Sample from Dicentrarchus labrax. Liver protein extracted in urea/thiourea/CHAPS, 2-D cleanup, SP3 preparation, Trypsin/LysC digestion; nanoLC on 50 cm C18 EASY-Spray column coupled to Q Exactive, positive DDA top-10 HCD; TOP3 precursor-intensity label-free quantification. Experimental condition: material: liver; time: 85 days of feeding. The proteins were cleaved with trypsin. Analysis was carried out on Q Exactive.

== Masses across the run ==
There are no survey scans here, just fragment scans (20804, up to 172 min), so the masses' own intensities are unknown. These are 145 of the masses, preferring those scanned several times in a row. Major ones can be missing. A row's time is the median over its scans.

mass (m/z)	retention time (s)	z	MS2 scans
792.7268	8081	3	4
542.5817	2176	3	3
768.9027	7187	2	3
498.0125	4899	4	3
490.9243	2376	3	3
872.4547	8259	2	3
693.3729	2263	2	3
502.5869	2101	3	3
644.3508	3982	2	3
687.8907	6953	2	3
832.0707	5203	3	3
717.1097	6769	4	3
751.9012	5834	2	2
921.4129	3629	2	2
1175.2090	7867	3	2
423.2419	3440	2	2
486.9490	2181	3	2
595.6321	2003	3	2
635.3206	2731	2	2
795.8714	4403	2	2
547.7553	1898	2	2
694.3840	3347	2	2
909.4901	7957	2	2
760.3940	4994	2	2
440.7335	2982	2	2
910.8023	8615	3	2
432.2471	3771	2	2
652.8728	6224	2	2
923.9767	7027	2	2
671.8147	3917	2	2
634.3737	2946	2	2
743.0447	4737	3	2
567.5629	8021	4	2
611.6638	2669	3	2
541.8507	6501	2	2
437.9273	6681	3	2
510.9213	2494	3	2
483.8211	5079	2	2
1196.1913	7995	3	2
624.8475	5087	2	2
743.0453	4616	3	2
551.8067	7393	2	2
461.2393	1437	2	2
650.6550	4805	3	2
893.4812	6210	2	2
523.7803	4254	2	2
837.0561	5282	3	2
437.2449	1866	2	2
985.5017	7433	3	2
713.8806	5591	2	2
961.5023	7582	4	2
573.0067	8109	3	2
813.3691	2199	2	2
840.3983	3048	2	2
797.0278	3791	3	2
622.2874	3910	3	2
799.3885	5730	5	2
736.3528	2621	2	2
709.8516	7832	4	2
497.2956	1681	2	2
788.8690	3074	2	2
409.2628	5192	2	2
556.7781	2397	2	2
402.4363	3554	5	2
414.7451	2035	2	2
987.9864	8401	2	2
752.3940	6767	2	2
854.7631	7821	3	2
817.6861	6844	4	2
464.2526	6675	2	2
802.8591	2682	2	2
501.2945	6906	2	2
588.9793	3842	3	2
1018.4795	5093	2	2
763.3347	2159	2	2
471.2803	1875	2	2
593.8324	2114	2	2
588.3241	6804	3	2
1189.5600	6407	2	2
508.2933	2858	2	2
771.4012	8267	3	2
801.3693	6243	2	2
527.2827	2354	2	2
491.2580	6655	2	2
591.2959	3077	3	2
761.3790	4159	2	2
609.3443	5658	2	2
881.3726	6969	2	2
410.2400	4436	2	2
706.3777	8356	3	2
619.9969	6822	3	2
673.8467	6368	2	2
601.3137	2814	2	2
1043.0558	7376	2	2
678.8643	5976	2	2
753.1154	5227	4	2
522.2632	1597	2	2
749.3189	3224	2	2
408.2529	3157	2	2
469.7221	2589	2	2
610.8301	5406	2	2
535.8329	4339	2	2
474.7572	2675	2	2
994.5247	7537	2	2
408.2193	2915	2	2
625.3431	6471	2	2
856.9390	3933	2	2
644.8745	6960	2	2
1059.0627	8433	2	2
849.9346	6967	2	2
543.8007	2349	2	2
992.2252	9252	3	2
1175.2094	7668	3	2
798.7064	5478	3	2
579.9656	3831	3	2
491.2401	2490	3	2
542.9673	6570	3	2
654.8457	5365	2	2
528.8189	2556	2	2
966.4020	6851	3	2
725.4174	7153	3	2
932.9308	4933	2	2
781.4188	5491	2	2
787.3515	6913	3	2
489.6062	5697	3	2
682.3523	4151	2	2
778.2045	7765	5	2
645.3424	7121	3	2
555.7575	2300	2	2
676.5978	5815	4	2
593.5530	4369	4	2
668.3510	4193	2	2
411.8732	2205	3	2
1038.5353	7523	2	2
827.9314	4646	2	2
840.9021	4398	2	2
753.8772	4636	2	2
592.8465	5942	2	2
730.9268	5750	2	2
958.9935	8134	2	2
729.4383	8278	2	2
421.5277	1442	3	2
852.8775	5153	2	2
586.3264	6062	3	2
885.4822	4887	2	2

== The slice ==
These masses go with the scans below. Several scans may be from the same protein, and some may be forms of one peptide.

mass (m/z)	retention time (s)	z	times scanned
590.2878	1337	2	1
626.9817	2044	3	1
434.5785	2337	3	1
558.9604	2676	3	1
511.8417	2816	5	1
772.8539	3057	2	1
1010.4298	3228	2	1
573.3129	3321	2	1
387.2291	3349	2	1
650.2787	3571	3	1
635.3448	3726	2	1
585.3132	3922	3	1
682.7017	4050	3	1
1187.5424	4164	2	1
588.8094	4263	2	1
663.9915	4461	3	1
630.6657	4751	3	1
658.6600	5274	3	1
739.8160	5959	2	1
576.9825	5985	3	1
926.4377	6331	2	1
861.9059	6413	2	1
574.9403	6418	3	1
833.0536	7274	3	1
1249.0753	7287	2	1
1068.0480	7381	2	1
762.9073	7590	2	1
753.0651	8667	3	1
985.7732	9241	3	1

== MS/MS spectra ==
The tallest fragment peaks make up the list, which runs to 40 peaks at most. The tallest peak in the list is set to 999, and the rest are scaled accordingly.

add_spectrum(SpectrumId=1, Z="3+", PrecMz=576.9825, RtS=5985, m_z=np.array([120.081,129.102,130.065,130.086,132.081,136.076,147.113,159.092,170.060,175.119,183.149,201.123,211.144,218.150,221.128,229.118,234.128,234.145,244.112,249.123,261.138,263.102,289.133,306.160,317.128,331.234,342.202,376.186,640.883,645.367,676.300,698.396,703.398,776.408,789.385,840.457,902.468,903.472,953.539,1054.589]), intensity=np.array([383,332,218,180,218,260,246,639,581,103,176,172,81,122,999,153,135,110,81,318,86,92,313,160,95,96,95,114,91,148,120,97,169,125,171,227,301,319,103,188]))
Suggested sequence: WFDLLTLHKEDLAK (confident)
Ions assigned:
120.081 Imm-F
129.102 y1-H2O
130.086 y1-NH3
147.113 y1
159.092 Imm-W
201.123 y2-NH3
218.150 y2
306.160 a2
331.234 y3
342.202 int(DLL)
376.186 int(FDL)
640.883 y11(2+)
698.396 y12(2+)
703.398 y6
840.457 y7
953.539 y8
1054.589 y9

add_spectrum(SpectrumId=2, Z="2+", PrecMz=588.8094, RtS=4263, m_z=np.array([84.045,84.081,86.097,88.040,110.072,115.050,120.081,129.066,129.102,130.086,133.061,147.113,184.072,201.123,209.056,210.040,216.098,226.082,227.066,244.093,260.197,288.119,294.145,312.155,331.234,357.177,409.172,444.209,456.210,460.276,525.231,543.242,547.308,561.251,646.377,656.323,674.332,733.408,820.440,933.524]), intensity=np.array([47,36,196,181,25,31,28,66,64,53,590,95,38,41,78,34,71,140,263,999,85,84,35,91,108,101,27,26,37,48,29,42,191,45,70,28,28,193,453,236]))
Suggested sequence: DQLSSVSEALK (confident)
Ions assigned:
84.045 Imm-E-H2O
84.081 Imm-K-NH3
86.097 Imm-L/I
88.040 a1
129.102 y1-H2O
130.086 y1-NH3
147.113 y1
201.123 int(LS)
216.098 a2
226.082 b2-H2O
227.066 b2-NH3
244.093 b2
260.197 y2
288.119 int(SEA)
331.234 y3
357.177 b3
444.209 b4
460.276 y4
547.308 y5
646.377 y6
733.408 y7
820.440 y8
933.524 y9

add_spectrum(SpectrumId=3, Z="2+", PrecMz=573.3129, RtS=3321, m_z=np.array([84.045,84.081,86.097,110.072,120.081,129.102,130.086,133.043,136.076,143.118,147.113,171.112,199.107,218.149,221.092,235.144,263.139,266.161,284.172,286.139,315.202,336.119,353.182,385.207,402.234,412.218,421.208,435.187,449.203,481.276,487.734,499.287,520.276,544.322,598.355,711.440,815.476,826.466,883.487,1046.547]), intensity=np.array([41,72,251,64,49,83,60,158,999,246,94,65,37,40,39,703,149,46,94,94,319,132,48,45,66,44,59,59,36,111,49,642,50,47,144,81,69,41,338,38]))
Suggested sequence: VYGDIVPSPAK (confident)
Ions assigned:
84.081 Imm-K-NH3
86.097 Imm-L/I
129.102 y1-H2O
130.086 y1-NH3
136.076 Imm-Y
147.113 y1
218.149 y2
221.092 int(YG)
235.144 a2
263.139 b2
286.139 int(GDI)
315.202 y3
336.119 int(YGD)
353.182 int(PSPA)
385.207 y4-NH3
402.234 y4
435.187 b4
449.203 int(YGDI)
481.276 y5-H2O
499.287 y5
598.355 y6
711.440 y7
826.466 y8
883.487 y9
1046.547 y10

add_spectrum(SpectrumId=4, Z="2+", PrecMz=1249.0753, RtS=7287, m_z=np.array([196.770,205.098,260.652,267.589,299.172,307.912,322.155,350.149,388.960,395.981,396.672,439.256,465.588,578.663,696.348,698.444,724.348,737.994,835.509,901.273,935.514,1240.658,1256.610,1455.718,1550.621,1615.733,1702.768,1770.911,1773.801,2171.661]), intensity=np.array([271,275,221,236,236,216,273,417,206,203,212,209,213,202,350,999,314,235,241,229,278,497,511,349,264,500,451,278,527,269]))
Suggested sequence: WYFGGLASC[Carbamidomethyl]GAAC[Carbamidomethyl]C[Carbamidomethyl]THPLDLIK (probable)
Ions assigned:
205.098 int(FG)
299.172 int(GGLA)
322.155 a2
350.149 b2
439.256 int(PLDL)
696.348 a6
698.444 y6
724.348 b6
835.509 y7
1256.610 y10
1455.718 y13
1615.733 y14
1702.768 y15
1773.801 y16

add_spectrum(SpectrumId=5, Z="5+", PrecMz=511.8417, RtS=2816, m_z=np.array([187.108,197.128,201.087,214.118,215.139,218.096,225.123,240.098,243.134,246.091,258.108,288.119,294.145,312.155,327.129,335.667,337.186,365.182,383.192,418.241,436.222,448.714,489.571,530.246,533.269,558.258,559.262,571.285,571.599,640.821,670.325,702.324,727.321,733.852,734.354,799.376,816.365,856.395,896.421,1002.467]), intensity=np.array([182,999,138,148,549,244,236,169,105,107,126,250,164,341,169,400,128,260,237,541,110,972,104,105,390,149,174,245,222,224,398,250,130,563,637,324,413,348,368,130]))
Suggested sequence: EISAEQSVNMGELRDPEHDKDR (probable)
Ions assigned:
187.108 int(SV)
201.087 int(AE)
214.118 int(VN)
215.139 a2
218.096 int(NM-CO)
225.123 b2-H2O
240.098 int(EQ-H2O)
243.134 b2
246.091 int(NM)
258.108 int(EQ)
288.119 int(SAE)
312.155 b3-H2O
335.667 y5(2+)
383.192 b4-H2O
418.241 y3
448.714 y7(2+)
489.571 y12(3+)
530.246 b5
533.269 y4
640.821 y10(2+)
670.325 y5
727.321 b7-H2O
733.852 y12(2+)
734.354 y12(2+) M+1
799.376 y6
856.395 y14(2+)
896.421 y7

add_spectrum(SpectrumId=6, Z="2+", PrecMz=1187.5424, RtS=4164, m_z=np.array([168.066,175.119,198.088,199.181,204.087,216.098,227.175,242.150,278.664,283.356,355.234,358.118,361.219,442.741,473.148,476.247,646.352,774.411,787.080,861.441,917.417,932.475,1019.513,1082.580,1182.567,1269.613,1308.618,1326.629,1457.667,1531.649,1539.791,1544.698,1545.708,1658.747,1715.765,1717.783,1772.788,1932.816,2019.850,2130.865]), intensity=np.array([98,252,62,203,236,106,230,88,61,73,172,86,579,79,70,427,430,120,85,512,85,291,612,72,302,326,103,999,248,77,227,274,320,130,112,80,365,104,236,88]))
Suggested sequence: ILQSC[Carbamidomethyl]GGNSMGSYSASQGIDSVR (confident)
Ions assigned:
175.119 y1
198.088 int(QS-H2O)
199.181 a2
216.098 int(QS)
227.175 b2
242.150 int(LQ)
355.234 b3
361.219 y3
476.247 y4
646.352 y6
774.411 y7
861.441 y8
917.417 b9
932.475 y9
1019.513 y10
1182.567 y11
1269.613 y12
1308.618 y13-H2O
1326.629 y13
1457.667 y14
1544.698 y15
1545.708 y15 M+1
1658.747 y16
1715.765 y17
1772.788 y18
1932.816 y19
2019.850 y20
2130.865 y21-NH3

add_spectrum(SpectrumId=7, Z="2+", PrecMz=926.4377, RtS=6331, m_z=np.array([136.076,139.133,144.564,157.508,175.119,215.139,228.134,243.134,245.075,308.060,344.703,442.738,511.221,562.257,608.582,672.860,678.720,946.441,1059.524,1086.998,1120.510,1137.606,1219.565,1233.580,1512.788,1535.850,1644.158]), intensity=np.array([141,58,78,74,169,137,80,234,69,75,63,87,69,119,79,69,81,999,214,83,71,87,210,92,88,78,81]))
Suggested sequence: LELNYC[Carbamidomethyl]IPMGVQSGDR (probable)
Ions assigned:
136.076 Imm-Y
175.119 y1
215.139 a2
228.134 int(LN)
243.134 b2
562.257 y5
946.441 y9
1059.524 y10
1219.565 y11

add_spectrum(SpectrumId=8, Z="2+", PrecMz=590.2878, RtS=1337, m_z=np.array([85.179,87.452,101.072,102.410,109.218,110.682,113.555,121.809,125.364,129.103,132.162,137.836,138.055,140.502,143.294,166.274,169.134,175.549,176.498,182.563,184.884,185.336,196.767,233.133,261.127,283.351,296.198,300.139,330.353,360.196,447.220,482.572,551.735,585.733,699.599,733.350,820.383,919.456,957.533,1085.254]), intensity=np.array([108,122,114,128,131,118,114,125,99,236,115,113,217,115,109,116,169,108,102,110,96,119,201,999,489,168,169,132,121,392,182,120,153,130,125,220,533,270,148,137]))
Suggested sequence: M[Oxidation]LVSGAASGQDK (probable)
Ions assigned:
101.072 Imm-Q
129.103 y1-H2O
233.133 a2
261.127 b2
296.198 b3-CH4SO
360.196 b3
447.220 b4
733.350 b8
820.383 y9
919.456 y10

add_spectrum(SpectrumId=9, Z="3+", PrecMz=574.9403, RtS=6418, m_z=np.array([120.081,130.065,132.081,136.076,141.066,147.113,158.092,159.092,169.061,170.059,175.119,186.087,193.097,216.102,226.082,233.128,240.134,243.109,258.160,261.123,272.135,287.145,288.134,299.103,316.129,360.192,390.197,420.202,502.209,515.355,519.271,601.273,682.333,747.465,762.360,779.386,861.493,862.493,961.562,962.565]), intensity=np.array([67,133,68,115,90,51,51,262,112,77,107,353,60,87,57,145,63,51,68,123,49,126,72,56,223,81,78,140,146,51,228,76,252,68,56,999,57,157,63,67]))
Suggested sequence: WEWVNQTPYVMNR (confident)
Ions assigned:
136.076 Imm-Y
158.092 y1-NH3
159.092 Imm-W
175.119 y1
233.128 int(PY-CO)
243.109 int(NQ)
261.123 int(PY)
272.135 y2-NH3
288.134 a2
316.129 b2
360.192 int(PYV)
390.197 y6(2+)
420.202 y3
502.209 b3
519.271 y4
601.273 b4
682.333 y5
762.360 y6-NH3
779.386 y6

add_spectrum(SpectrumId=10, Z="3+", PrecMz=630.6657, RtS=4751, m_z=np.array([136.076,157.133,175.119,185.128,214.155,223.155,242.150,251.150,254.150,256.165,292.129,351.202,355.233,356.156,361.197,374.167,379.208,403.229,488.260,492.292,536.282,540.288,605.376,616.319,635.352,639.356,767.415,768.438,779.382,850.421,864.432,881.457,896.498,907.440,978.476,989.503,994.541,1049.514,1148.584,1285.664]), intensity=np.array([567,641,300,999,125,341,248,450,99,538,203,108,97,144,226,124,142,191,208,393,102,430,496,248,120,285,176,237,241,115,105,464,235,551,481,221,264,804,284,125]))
Suggested sequence: LAALSGASAVAAGAYGAHGFK (confident)
Ions assigned:
136.076 Imm-Y
157.133 a2
185.128 b2
242.150 int(AVA)
256.165 b3
292.129 int(GAY)
351.202 y3
488.260 y4
616.319 y6
779.382 y7
850.421 y8
907.440 y9
978.476 y10
1049.514 y11
1148.584 y12

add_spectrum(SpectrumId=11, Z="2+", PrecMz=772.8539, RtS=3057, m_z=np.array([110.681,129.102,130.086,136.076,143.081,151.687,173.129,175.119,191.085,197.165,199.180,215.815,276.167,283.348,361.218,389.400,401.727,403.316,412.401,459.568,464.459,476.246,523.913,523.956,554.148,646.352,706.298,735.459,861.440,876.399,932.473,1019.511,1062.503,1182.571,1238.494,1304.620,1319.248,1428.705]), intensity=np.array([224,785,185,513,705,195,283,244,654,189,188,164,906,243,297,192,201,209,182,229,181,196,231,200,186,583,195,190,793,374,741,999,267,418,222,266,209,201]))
Against scan 6, the neutral mass is about 829.38 Da lighter. The peaks in common include scan 6's y1, y3, y4, y6, y8, y9, y10 and y11.
Suggested sequence: SMGSYSASQGIDSVR (confident)
Ions assigned:
136.076 Imm-Y
175.119 y1
191.085 a2
361.218 y3
476.246 y4
646.352 y6
861.440 y8
932.473 y9
1019.511 y10
1182.571 y11

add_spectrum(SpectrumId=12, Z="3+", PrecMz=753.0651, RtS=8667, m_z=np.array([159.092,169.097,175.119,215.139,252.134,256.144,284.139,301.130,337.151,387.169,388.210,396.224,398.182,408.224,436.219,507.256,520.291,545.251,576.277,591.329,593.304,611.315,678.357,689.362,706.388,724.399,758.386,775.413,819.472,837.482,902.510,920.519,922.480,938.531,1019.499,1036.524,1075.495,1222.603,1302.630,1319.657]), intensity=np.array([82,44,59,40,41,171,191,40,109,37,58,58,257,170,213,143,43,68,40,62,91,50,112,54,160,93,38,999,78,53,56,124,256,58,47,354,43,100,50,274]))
Suggested sequence: QPAGVASIITPWNFPSAMITR (confident)
Ions assigned:
159.092 Imm-W
169.097 int(PA)
175.119 y1
215.139 int(IT)
252.134 y4-NH3(2+)
256.144 int(PW-CO)
284.139 int(PW)
301.130 int(WN)
337.151 b4-NH3
387.169 int(PSAM)
388.210 y7(2+)
396.224 int(PAGVA)
398.182 int(PWN)
436.219 b5-NH3
507.256 b6-NH3
520.291 y4
545.251 int(PWNF)
591.329 y5
593.304 b7-H2O
611.315 b7
678.357 y6
706.388 b8-H2O
724.399 b8
758.386 y7-NH3
775.413 y7
819.472 b9-H2O
837.482 b9
920.519 b10-H2O
922.480 y8
938.531 b10
1019.499 y9-NH3
1036.524 y9
1222.603 y10
1302.630 y11-NH3
1319.657 y11

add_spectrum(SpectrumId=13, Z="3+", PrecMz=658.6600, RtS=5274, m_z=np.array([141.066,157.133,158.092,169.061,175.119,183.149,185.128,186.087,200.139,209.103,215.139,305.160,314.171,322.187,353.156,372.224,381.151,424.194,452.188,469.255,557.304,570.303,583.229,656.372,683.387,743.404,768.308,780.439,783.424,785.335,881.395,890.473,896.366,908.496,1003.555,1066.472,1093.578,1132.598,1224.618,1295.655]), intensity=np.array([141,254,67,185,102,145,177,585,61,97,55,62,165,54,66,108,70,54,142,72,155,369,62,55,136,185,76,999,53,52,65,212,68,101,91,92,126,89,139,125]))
Suggested sequence: ANIGDAHAMGQQPITFFR (confident)
Ions assigned:
158.092 a2
169.061 b2-NH3
175.119 y1
186.087 b2
209.103 int(AH)
215.139 int(IT)
305.160 y2-NH3
322.187 y2
381.151 int(GDAH)
469.255 y3
570.303 y4
683.387 y5
780.439 y6
881.395 b9
908.496 y7
1066.472 b11
1093.578 y9
1224.618 y10
1295.655 y11

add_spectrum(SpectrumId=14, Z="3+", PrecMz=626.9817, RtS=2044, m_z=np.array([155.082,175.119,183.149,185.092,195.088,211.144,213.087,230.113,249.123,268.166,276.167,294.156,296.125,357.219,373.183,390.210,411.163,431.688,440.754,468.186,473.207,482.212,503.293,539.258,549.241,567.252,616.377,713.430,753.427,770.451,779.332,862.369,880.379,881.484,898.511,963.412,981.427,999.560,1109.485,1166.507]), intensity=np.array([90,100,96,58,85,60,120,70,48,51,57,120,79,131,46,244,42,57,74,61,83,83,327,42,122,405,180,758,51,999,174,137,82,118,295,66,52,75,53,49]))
Suggested sequence: VGHGSEPDTTQGPLINTR (confident)
Ions assigned:
155.082 int(GP)
175.119 y1
183.149 int(PL-CO)
185.092 int(PD-CO)
195.088 int(GH)
211.144 int(PL)
213.087 int(PD)
230.113 int(TQ)
268.166 int(GPL)
276.167 y2
294.156 b3
357.219 y6(2+)
373.183 y3-NH3
390.210 y3
411.163 int(HGSE)
431.688 b9-H2O(2+)
440.754 y8-H2O(2+)
482.212 b10-H2O(2+)
503.293 y4
539.258 a6
549.241 b6-H2O
567.252 b6
616.377 y5
713.430 y6
753.427 y7-NH3
770.451 y7
779.332 b8
862.369 b9-H2O
880.379 b9
881.484 y8-NH3
898.511 y8
963.412 b10-H2O
981.427 b10
999.560 y9
1109.485 b11
1166.507 b12

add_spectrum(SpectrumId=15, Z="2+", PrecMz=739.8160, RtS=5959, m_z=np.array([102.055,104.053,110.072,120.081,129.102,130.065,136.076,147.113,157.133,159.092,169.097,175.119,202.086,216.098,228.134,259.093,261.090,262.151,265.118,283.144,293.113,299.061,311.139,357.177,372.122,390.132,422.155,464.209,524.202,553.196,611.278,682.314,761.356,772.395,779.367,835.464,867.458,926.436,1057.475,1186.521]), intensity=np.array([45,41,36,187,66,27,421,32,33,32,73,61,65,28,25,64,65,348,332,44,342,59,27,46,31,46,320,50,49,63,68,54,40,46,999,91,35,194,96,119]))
Suggested sequence: YEEMFPAFSDSR (confident)
Ions assigned:
102.055 Imm-E
104.053 Imm-M
120.081 Imm-F
136.076 Imm-Y
169.097 int(PA)
175.119 y1
259.093 int(EE)
261.090 int(EM)
262.151 y2
265.118 a2
293.113 b2
372.122 int(EEM-H2O)
390.132 int(EEM)
422.155 b3
464.209 y4
553.196 b4
611.278 y5
682.314 y6
761.356 y7-H2O
779.367 y7
926.436 y8
1057.475 y9
1186.521 y10

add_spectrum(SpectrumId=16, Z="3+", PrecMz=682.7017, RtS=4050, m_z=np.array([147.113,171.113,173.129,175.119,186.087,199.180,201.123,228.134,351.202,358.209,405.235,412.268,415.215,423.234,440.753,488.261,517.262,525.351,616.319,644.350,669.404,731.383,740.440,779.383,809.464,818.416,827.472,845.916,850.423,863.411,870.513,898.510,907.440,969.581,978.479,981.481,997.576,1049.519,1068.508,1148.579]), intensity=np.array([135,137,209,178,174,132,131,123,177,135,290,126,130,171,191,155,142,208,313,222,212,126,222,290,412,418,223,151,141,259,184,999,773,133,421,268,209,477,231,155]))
Compared with scan 10, the neutral mass is about 156.11 Da heavier. The peaks in common include that scan's y4, y6, y7, y8, y9, y10, y11 and y12. Moved by the same mass: scan 10's b3 to 412.268 (b4 here).
Suggested sequence: RLAALSGASAVAAGAYGAHGFK (confident)
Ions assigned:
147.113 y1
171.113 int(AV)
173.129 int(LS-CO)
201.123 int(LS)
351.202 y3
405.235 b9-H2O(2+)
412.268 b4
440.753 b10-H2O(2+)
488.261 y4
525.351 b5
616.319 y6
669.404 b7
740.440 b8
779.383 y7
809.464 b9-H2O
827.472 b9
850.423 y8
870.513 a10
898.510 b10
907.440 y9
969.581 a11
978.479 y10
997.576 b11
1049.519 y11
1148.579 y12

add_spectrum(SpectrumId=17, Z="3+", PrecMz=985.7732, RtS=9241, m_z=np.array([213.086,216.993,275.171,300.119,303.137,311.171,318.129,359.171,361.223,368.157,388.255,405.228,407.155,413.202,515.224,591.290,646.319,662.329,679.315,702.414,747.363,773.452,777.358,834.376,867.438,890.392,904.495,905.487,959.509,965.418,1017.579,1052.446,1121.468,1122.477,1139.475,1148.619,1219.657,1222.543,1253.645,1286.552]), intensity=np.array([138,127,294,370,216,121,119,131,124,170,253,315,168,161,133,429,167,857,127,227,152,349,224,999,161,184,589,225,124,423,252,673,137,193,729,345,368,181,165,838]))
Suggested sequence: YDQATDTIMTVTESIFSSMGDAGEMVR (probable)
Ions assigned:
300.119 int(TDT-H2O)
318.129 int(TDT)
405.228 y3
407.155 b3
591.290 y5
662.329 y6
777.358 y7
834.376 y8
890.392 b8-H2O
965.418 y9
1052.446 y10
1121.468 y11-H2O
1122.477 b10-H2O
1139.475 y11
1222.543 b11-NH3
1286.552 y12

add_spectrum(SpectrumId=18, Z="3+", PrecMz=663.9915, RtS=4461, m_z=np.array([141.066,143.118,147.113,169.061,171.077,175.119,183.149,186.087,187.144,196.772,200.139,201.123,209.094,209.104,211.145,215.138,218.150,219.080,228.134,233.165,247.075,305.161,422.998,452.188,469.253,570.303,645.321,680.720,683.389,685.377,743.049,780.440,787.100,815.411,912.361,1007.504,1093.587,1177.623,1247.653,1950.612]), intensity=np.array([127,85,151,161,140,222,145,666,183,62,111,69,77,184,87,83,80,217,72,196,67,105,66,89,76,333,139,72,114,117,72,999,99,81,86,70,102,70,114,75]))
Against scan 13, this peptide measures about 15.99 Da heavier. Recurring here: scan 13's b2, y1, y3, y4, y5, y6 and y9.
Suggested sequence: ANIGDAHAM[Oxidation]GQQPITFFR (probable)
Ions assigned:
169.061 b2-NH3
175.119 y1
183.149 int(PI-CO)
186.087 b2
187.144 int(IT-CO)
200.139 int(NI-CO)
209.104 int(AH)
211.145 int(PI)
215.138 int(IT)
219.080 int(AM[Oxidation])
228.134 int(NI)
305.161 y2-NH3
469.253 y3
570.303 y4
683.389 y5
780.440 y6
1093.587 y9
1247.653 y11-CH4SO

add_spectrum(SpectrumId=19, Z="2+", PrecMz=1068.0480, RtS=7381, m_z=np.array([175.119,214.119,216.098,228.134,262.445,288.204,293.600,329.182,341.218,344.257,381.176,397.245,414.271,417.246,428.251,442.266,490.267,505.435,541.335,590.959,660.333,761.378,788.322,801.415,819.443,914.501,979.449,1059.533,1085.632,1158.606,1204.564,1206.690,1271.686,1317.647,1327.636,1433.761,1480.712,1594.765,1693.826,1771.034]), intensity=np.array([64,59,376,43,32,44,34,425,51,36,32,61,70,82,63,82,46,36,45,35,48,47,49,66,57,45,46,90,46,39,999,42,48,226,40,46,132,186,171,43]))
Suggested sequence: TNLIVNYLPQSMTQDELR (confident)
Ions assigned:
175.119 y1
214.119 int(VN)
216.098 b2
228.134 int(NL)
288.204 y2
329.182 b3
341.218 int(NLI)
414.271 a4
417.246 y3
442.266 b4
490.267 int(IVNY)
541.335 b5
660.333 y5
761.378 y6
801.415 b7-NH3
914.501 b8-NH3
979.449 y8
1059.533 prec-NH3(2+)
1204.564 y10
1317.647 y11
1480.712 y12
1594.765 y13
1693.826 y14

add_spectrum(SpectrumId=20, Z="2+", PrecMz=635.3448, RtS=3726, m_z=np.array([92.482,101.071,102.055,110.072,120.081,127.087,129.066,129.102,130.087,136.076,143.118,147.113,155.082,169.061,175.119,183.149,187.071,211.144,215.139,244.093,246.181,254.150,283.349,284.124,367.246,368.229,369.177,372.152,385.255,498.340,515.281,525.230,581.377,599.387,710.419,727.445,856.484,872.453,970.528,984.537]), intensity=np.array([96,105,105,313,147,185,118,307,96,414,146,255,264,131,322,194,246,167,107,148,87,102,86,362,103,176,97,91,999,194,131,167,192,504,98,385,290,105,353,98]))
Suggested sequence: EGINEQTIPLR (confident)
Ions assigned:
101.071 Imm-Q
102.055 a1
169.061 b2-H2O
175.119 y1
183.149 int(IP-CO)
187.071 b2
211.144 int(IP)
215.139 int(TI)
244.093 int(NE)
367.246 y3-H2O
368.229 y3-NH3
372.152 int(NEQ)
385.255 y3
498.340 y4
525.230 b5-H2O
581.377 y5-H2O
599.387 y5
710.419 y6-NH3
727.445 y6
856.484 y7
970.528 y8

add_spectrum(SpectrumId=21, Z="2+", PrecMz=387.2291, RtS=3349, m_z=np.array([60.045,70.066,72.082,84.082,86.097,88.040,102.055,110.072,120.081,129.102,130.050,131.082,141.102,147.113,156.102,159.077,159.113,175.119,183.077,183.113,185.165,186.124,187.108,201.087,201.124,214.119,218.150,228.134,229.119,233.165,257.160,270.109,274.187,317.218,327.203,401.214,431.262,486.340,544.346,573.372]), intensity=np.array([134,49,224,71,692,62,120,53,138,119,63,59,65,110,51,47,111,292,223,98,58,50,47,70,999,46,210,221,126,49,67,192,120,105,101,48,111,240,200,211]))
Suggested sequence: [Acetyl]-SASVIVR (confident)
Ions assigned:
60.045 Imm-S
72.082 Imm-V
86.097 Imm-L/I
102.055 a1
130.050 b1
131.082 int(AS-CO)
159.077 int(AS)
159.113 int(SV-CO)
175.119 y1
183.077 b2-H2O
187.108 int(SV)
201.087 b2
257.160 y2-NH3
270.109 b3-H2O
274.187 y2
486.340 y4
573.372 y5

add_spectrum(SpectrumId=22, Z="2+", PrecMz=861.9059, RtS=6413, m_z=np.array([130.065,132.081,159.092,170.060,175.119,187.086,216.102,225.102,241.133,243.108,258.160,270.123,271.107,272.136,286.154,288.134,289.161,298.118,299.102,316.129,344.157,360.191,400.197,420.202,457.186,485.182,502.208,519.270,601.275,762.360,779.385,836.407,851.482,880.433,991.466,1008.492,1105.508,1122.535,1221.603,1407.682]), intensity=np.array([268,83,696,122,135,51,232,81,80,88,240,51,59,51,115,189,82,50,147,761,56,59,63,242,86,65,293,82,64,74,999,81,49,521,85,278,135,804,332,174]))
Same neutral mass as scan 9, in a different charge state and at about the same time. Recurring here: that scan's b2, b3, b4, y1, y3, y4 and y6.
Suggested sequence: WEWVNQTPYVMNR (confident)
Ions assigned:
159.092 Imm-W
175.119 y1
243.108 int(NQ)
258.160 int(WV-CO)
272.136 y2-NH3
286.154 int(WV)
288.134 a2
289.161 y2
298.118 b2-H2O
316.129 b2
344.157 int(NQT)
360.191 int(PYV)
400.197 int(WVN)
420.202 y3
502.208 b3
519.270 y4
601.275 b4
762.360 y6-NH3
779.385 y6
880.433 y7
991.466 y8-NH3
1008.492 y8
1105.508 y9-NH3
1122.535 y9
1221.603 y10
1407.682 y11

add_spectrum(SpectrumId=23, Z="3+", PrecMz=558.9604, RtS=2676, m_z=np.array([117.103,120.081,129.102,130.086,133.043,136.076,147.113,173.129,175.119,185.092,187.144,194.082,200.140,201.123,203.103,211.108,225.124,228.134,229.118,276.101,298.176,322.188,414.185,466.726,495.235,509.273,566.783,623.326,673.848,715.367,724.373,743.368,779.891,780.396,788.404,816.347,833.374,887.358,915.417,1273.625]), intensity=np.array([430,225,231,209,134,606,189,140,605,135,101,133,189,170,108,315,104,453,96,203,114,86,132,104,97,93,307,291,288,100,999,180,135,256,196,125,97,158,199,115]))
Suggested sequence: VQTTLTVVEEERDR (confident)
Ions assigned:
173.129 int(TV-CO)
175.119 y1
185.092 int(TT-H2O)
200.140 a2
201.123 int(TV)
203.103 int(TT)
211.108 b2-NH3
228.134 b2
229.118 int(VE)
466.726 y7(2+)
566.783 y9(2+)
623.326 y10(2+)
673.848 y11(2+)
715.367 y12-H2O(2+)
724.373 y12(2+)
779.891 y13-NH3(2+)
788.404 y13(2+)
816.347 y6-NH3
833.374 y6
915.417 y7-NH3

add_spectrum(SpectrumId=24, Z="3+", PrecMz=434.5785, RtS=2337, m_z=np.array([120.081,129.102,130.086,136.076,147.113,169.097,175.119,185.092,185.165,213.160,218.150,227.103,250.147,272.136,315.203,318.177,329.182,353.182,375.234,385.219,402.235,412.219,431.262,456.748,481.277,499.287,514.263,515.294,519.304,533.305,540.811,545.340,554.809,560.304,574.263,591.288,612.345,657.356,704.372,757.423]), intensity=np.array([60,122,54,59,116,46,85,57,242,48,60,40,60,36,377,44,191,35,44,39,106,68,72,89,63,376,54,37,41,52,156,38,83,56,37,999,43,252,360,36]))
Relative to scan 3, this peptide measures about 156.10 Da heavier. Shared peaks include that scan's y1, y2, y3, y4 and y5. Shifted by that mass: that scan's b4 to 591.288 (b5 here).
Suggested sequence: RVYGDIVPSPAK (confident)
Ions assigned:
120.081 b2-NH3(2+)
129.102 y1-H2O
130.086 y1-NH3
136.076 Imm-Y
147.113 y1
169.097 int(PA)
185.092 int(PS)
185.165 int(IV-CO)
213.160 int(IV)
218.150 y2
250.147 y5(2+)
315.203 y3
353.182 int(PSPA)
402.235 y4
481.277 y5-H2O
499.287 y5
574.263 b5-NH3
591.288 b5
704.372 b6

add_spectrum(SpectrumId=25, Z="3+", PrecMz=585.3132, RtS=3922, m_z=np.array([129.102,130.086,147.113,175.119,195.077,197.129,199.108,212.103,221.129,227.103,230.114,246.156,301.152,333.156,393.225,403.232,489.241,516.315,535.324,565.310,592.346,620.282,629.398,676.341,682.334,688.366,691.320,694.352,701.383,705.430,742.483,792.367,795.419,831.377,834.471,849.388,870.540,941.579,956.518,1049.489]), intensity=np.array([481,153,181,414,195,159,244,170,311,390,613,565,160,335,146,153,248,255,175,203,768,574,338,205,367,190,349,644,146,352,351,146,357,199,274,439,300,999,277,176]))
Suggested sequence: LAAHTAEPEEIGFQIK (probable)
Ions assigned:
129.102 y1-H2O
130.086 y1-NH3
147.113 y1
333.156 int(GFQ)
393.225 b4
535.324 y4
565.310 b6
592.346 y5
676.341 b7-H2O
694.352 b7
705.430 y6
834.471 y7
1049.489 b10

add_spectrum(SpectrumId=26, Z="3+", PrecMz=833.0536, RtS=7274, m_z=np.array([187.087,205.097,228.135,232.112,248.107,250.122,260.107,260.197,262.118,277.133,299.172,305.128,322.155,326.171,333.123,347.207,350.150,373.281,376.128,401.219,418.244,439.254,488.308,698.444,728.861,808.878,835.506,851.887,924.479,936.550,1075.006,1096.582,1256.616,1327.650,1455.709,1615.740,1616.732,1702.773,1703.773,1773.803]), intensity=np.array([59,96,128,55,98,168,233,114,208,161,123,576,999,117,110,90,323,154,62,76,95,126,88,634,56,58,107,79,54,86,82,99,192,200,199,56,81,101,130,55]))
The same neutral mass as scan 4, in a different charge state and at about the same time. The peaks in common include scan 4's b2, y6, y7, y10, y13, y14, y15 and y16.
Suggested sequence: WYFGGLASC[Carbamidomethyl]GAAC[Carbamidomethyl]C[Carbamidomethyl]THPLDLIK (confident)
Ions assigned:
205.097 int(FG)
228.135 int(GGL)
260.197 y2
262.118 int(FGG)
299.172 int(GGLA)
322.155 a2
326.171 int(PLD)
350.150 b2
373.281 y3
376.128 int(ASC[Carbamidomethyl]G)
439.254 int(PLDL)
488.308 y4
698.444 y6
835.506 y7
851.887 y15(2+)
936.550 y8
1096.582 y9
1256.616 y10
1327.650 y11
1455.709 y13
1615.740 y14
1616.732 y14 M+1
1702.773 y15
1703.773 y15 M+1
1773.803 y16

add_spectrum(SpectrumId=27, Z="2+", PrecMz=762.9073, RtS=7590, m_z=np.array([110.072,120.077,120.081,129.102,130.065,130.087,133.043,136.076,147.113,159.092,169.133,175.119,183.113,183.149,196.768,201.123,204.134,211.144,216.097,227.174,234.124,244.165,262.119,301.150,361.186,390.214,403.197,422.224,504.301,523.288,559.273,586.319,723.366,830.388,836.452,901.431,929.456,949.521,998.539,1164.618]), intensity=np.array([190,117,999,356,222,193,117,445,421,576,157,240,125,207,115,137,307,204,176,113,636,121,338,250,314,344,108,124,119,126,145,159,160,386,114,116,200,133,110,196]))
Suggested sequence: NFVSQLIAENVYK (confident)
Ions assigned:
120.081 Imm-F
129.102 y1-H2O
130.087 y1-NH3
136.076 Imm-Y
147.113 y1
216.097 int(SQ)
227.174 int(LI)
234.124 a2
262.119 b2
361.186 b3
523.288 y4
723.366 y6
836.452 y7
1164.618 y10

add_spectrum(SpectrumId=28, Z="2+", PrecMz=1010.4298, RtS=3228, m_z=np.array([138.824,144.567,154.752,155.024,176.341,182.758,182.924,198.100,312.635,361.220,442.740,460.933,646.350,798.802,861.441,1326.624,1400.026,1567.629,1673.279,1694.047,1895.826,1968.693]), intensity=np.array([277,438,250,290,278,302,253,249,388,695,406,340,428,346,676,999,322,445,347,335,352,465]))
Against scan 6, the neutral mass is about 354.23 Da lighter. The peaks in common include that scan's y3, y6, y8 and y13.
Suggested sequence: SC[Carbamidomethyl]GGNSMGSYSASQGIDSVR (possible)
Ions assigned:
361.220 y3
646.350 y6
861.441 y8
1326.624 y13

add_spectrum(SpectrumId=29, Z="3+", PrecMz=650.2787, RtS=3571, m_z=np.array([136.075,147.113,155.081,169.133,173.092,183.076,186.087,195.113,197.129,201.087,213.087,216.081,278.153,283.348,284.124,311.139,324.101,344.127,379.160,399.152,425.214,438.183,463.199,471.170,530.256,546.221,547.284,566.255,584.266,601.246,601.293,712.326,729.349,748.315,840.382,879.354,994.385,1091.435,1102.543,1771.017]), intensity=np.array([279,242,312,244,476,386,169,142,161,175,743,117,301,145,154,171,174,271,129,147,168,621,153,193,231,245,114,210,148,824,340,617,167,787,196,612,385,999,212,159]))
Suggested sequence: EATDKGQQPDMFYC[Carbamidomethyl]MK (confident)
Ions assigned:
136.075 Imm-Y
147.113 y1
173.092 a2
183.076 b2-H2O
186.087 int(GQ)
201.087 b2
213.087 int(PD)
278.153 y2
284.124 b3-H2O
311.139 int(FY)
324.101 int(YC[Carbamidomethyl])
344.127 int(PDM)
399.152 b4-H2O
438.183 y3
471.170 int(FYC[Carbamidomethyl])
546.221 y8(2+)
584.266 b6-H2O
601.246 y4
712.326 b7-H2O
748.315 y5
840.382 b8-H2O
879.354 y6
994.385 y7
1091.435 y8

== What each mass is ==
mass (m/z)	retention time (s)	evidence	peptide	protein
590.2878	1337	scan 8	M[Oxidation]LVSGAASGQDK	tln2a
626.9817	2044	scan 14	VGHGSEPDTTQGPLINTR	Succinate-semialdehyde dehydrogenase (A0A8P4G5P1)
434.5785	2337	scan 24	RVYGDIVPSPAK	Succinate-semialdehyde dehydrogenase (A0A8P4G5P1)
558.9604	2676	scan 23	VQTTLTVVEEERDR	MIA3
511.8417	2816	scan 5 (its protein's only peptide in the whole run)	EISAEQSVNMGELRDPEHDKDR	Cytochrome b-c1 complex subunit Rieske, mitochondrial (A0A8C4HYA7) (rests on one peptide)
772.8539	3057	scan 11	SMGSYSASQGIDSVR	gpt
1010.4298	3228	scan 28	SC[Carbamidomethyl]GGNSMGSYSASQGIDSVR (uncertain)	gpt, if the peptide is right
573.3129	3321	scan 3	VYGDIVPSPAK	Succinate-semialdehyde dehydrogenase (A0A8P4G5P1)
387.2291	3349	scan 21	[Acetyl]-SASVIVR	tmem256
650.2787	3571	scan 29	EATDKGQQPDMFYC[Carbamidomethyl]MK	gpt
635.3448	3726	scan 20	EGINEQTIPLR	psmb1
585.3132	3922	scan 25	LAAHTAEPEEIGFQIK	tln2a
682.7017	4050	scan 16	RLAALSGASAVAAGAYGAHGFK	tmem256
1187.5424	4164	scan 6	ILQSC[Carbamidomethyl]GGNSMGSYSASQGIDSVR	gpt
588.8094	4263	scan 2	DQLSSVSEALK	C-type lectin domain-containing protein (A0A8P4KMY6)
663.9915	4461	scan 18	ANIGDAHAM[Oxidation]GQQPITFFR	gpt
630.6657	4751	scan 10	LAALSGASAVAAGAYGAHGFK	tmem256
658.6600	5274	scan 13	ANIGDAHAMGQQPITFFR	gpt
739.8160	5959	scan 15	YEEMFPAFSDSR	N-ethylmaleimide-sensitive factor attachment protein, alpha b (A0A8P4KAY0)
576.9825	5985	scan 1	WFDLLTLHKEDLAK	Succinate-semialdehyde dehydrogenase (A0A8P4G5P1)
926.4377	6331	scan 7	LELNYC[Carbamidomethyl]IPMGVQSGDR	POTRA domain-containing protein (A0A8C4DSE8)
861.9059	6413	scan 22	WEWVNQTPYVMNR	C-type lectin domain-containing protein (A0A8P4KMY6)
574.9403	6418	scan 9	WEWVNQTPYVMNR	C-type lectin domain-containing protein (A0A8P4KMY6)
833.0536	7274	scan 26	WYFGGLASC[Carbamidomethyl]GAAC[Carbamidomethyl]C[Carbamidomethyl]THPLDLIK	slc25a10b
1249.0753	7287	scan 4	WYFGGLASC[Carbamidomethyl]GAAC[Carbamidomethyl]C[Carbamidomethyl]THPLDLIK	slc25a10b
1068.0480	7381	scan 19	TNLIVNYLPQSMTQDELR	ELAV-like protein (A0A8P4KS32)
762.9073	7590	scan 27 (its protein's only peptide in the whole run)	NFVSQLIAENVYK	tor1 (rests on one peptide)
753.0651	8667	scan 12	QPAGVASIITPWNFPSAMITR	Succinate-semialdehyde dehydrogenase (A0A8P4G5P1)
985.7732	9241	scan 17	YDQATDTIMTVTESIFSSMGDAGEMVR	tln2a

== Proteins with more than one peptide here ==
- Scans 1, 3, 12, 14 and 24: 5 peptides of Succinate-semialdehyde dehydrogenase (A0A8P4G5P1). These scans cover residues 119-132, 165-176, 185-205 and 362-379 of its 527 residues.
- Scans 2, 9 and 22: 2 peptides of C-type lectin domain-containing protein (LOC127359033, A0A8P4KMY6). These scans cover residues 103-113 and 214-226 of its 278 residues.
- Scans 6, 11, 13, 18 and 29: 4 peptides of alanine transaminase (gpt, A0A8C4HGV0). These scans cover residues 144-161, 189-211 and 504-519 of its 573 residues. Scan 28 may belong here too.
- Scans 8, 17 and 25: 3 peptides of Talin 2a (tln2a, A0A8C4IQ23). These scans cover residues 821-847, 1923-1938 and 2053-2064 of its 2562 residues.
- Scans 10, 16 and 21: 3 peptides of Transmembrane protein 256 (tmem256, A0A8P4FV74). These scans cover residues 2-30 of its 114 residues.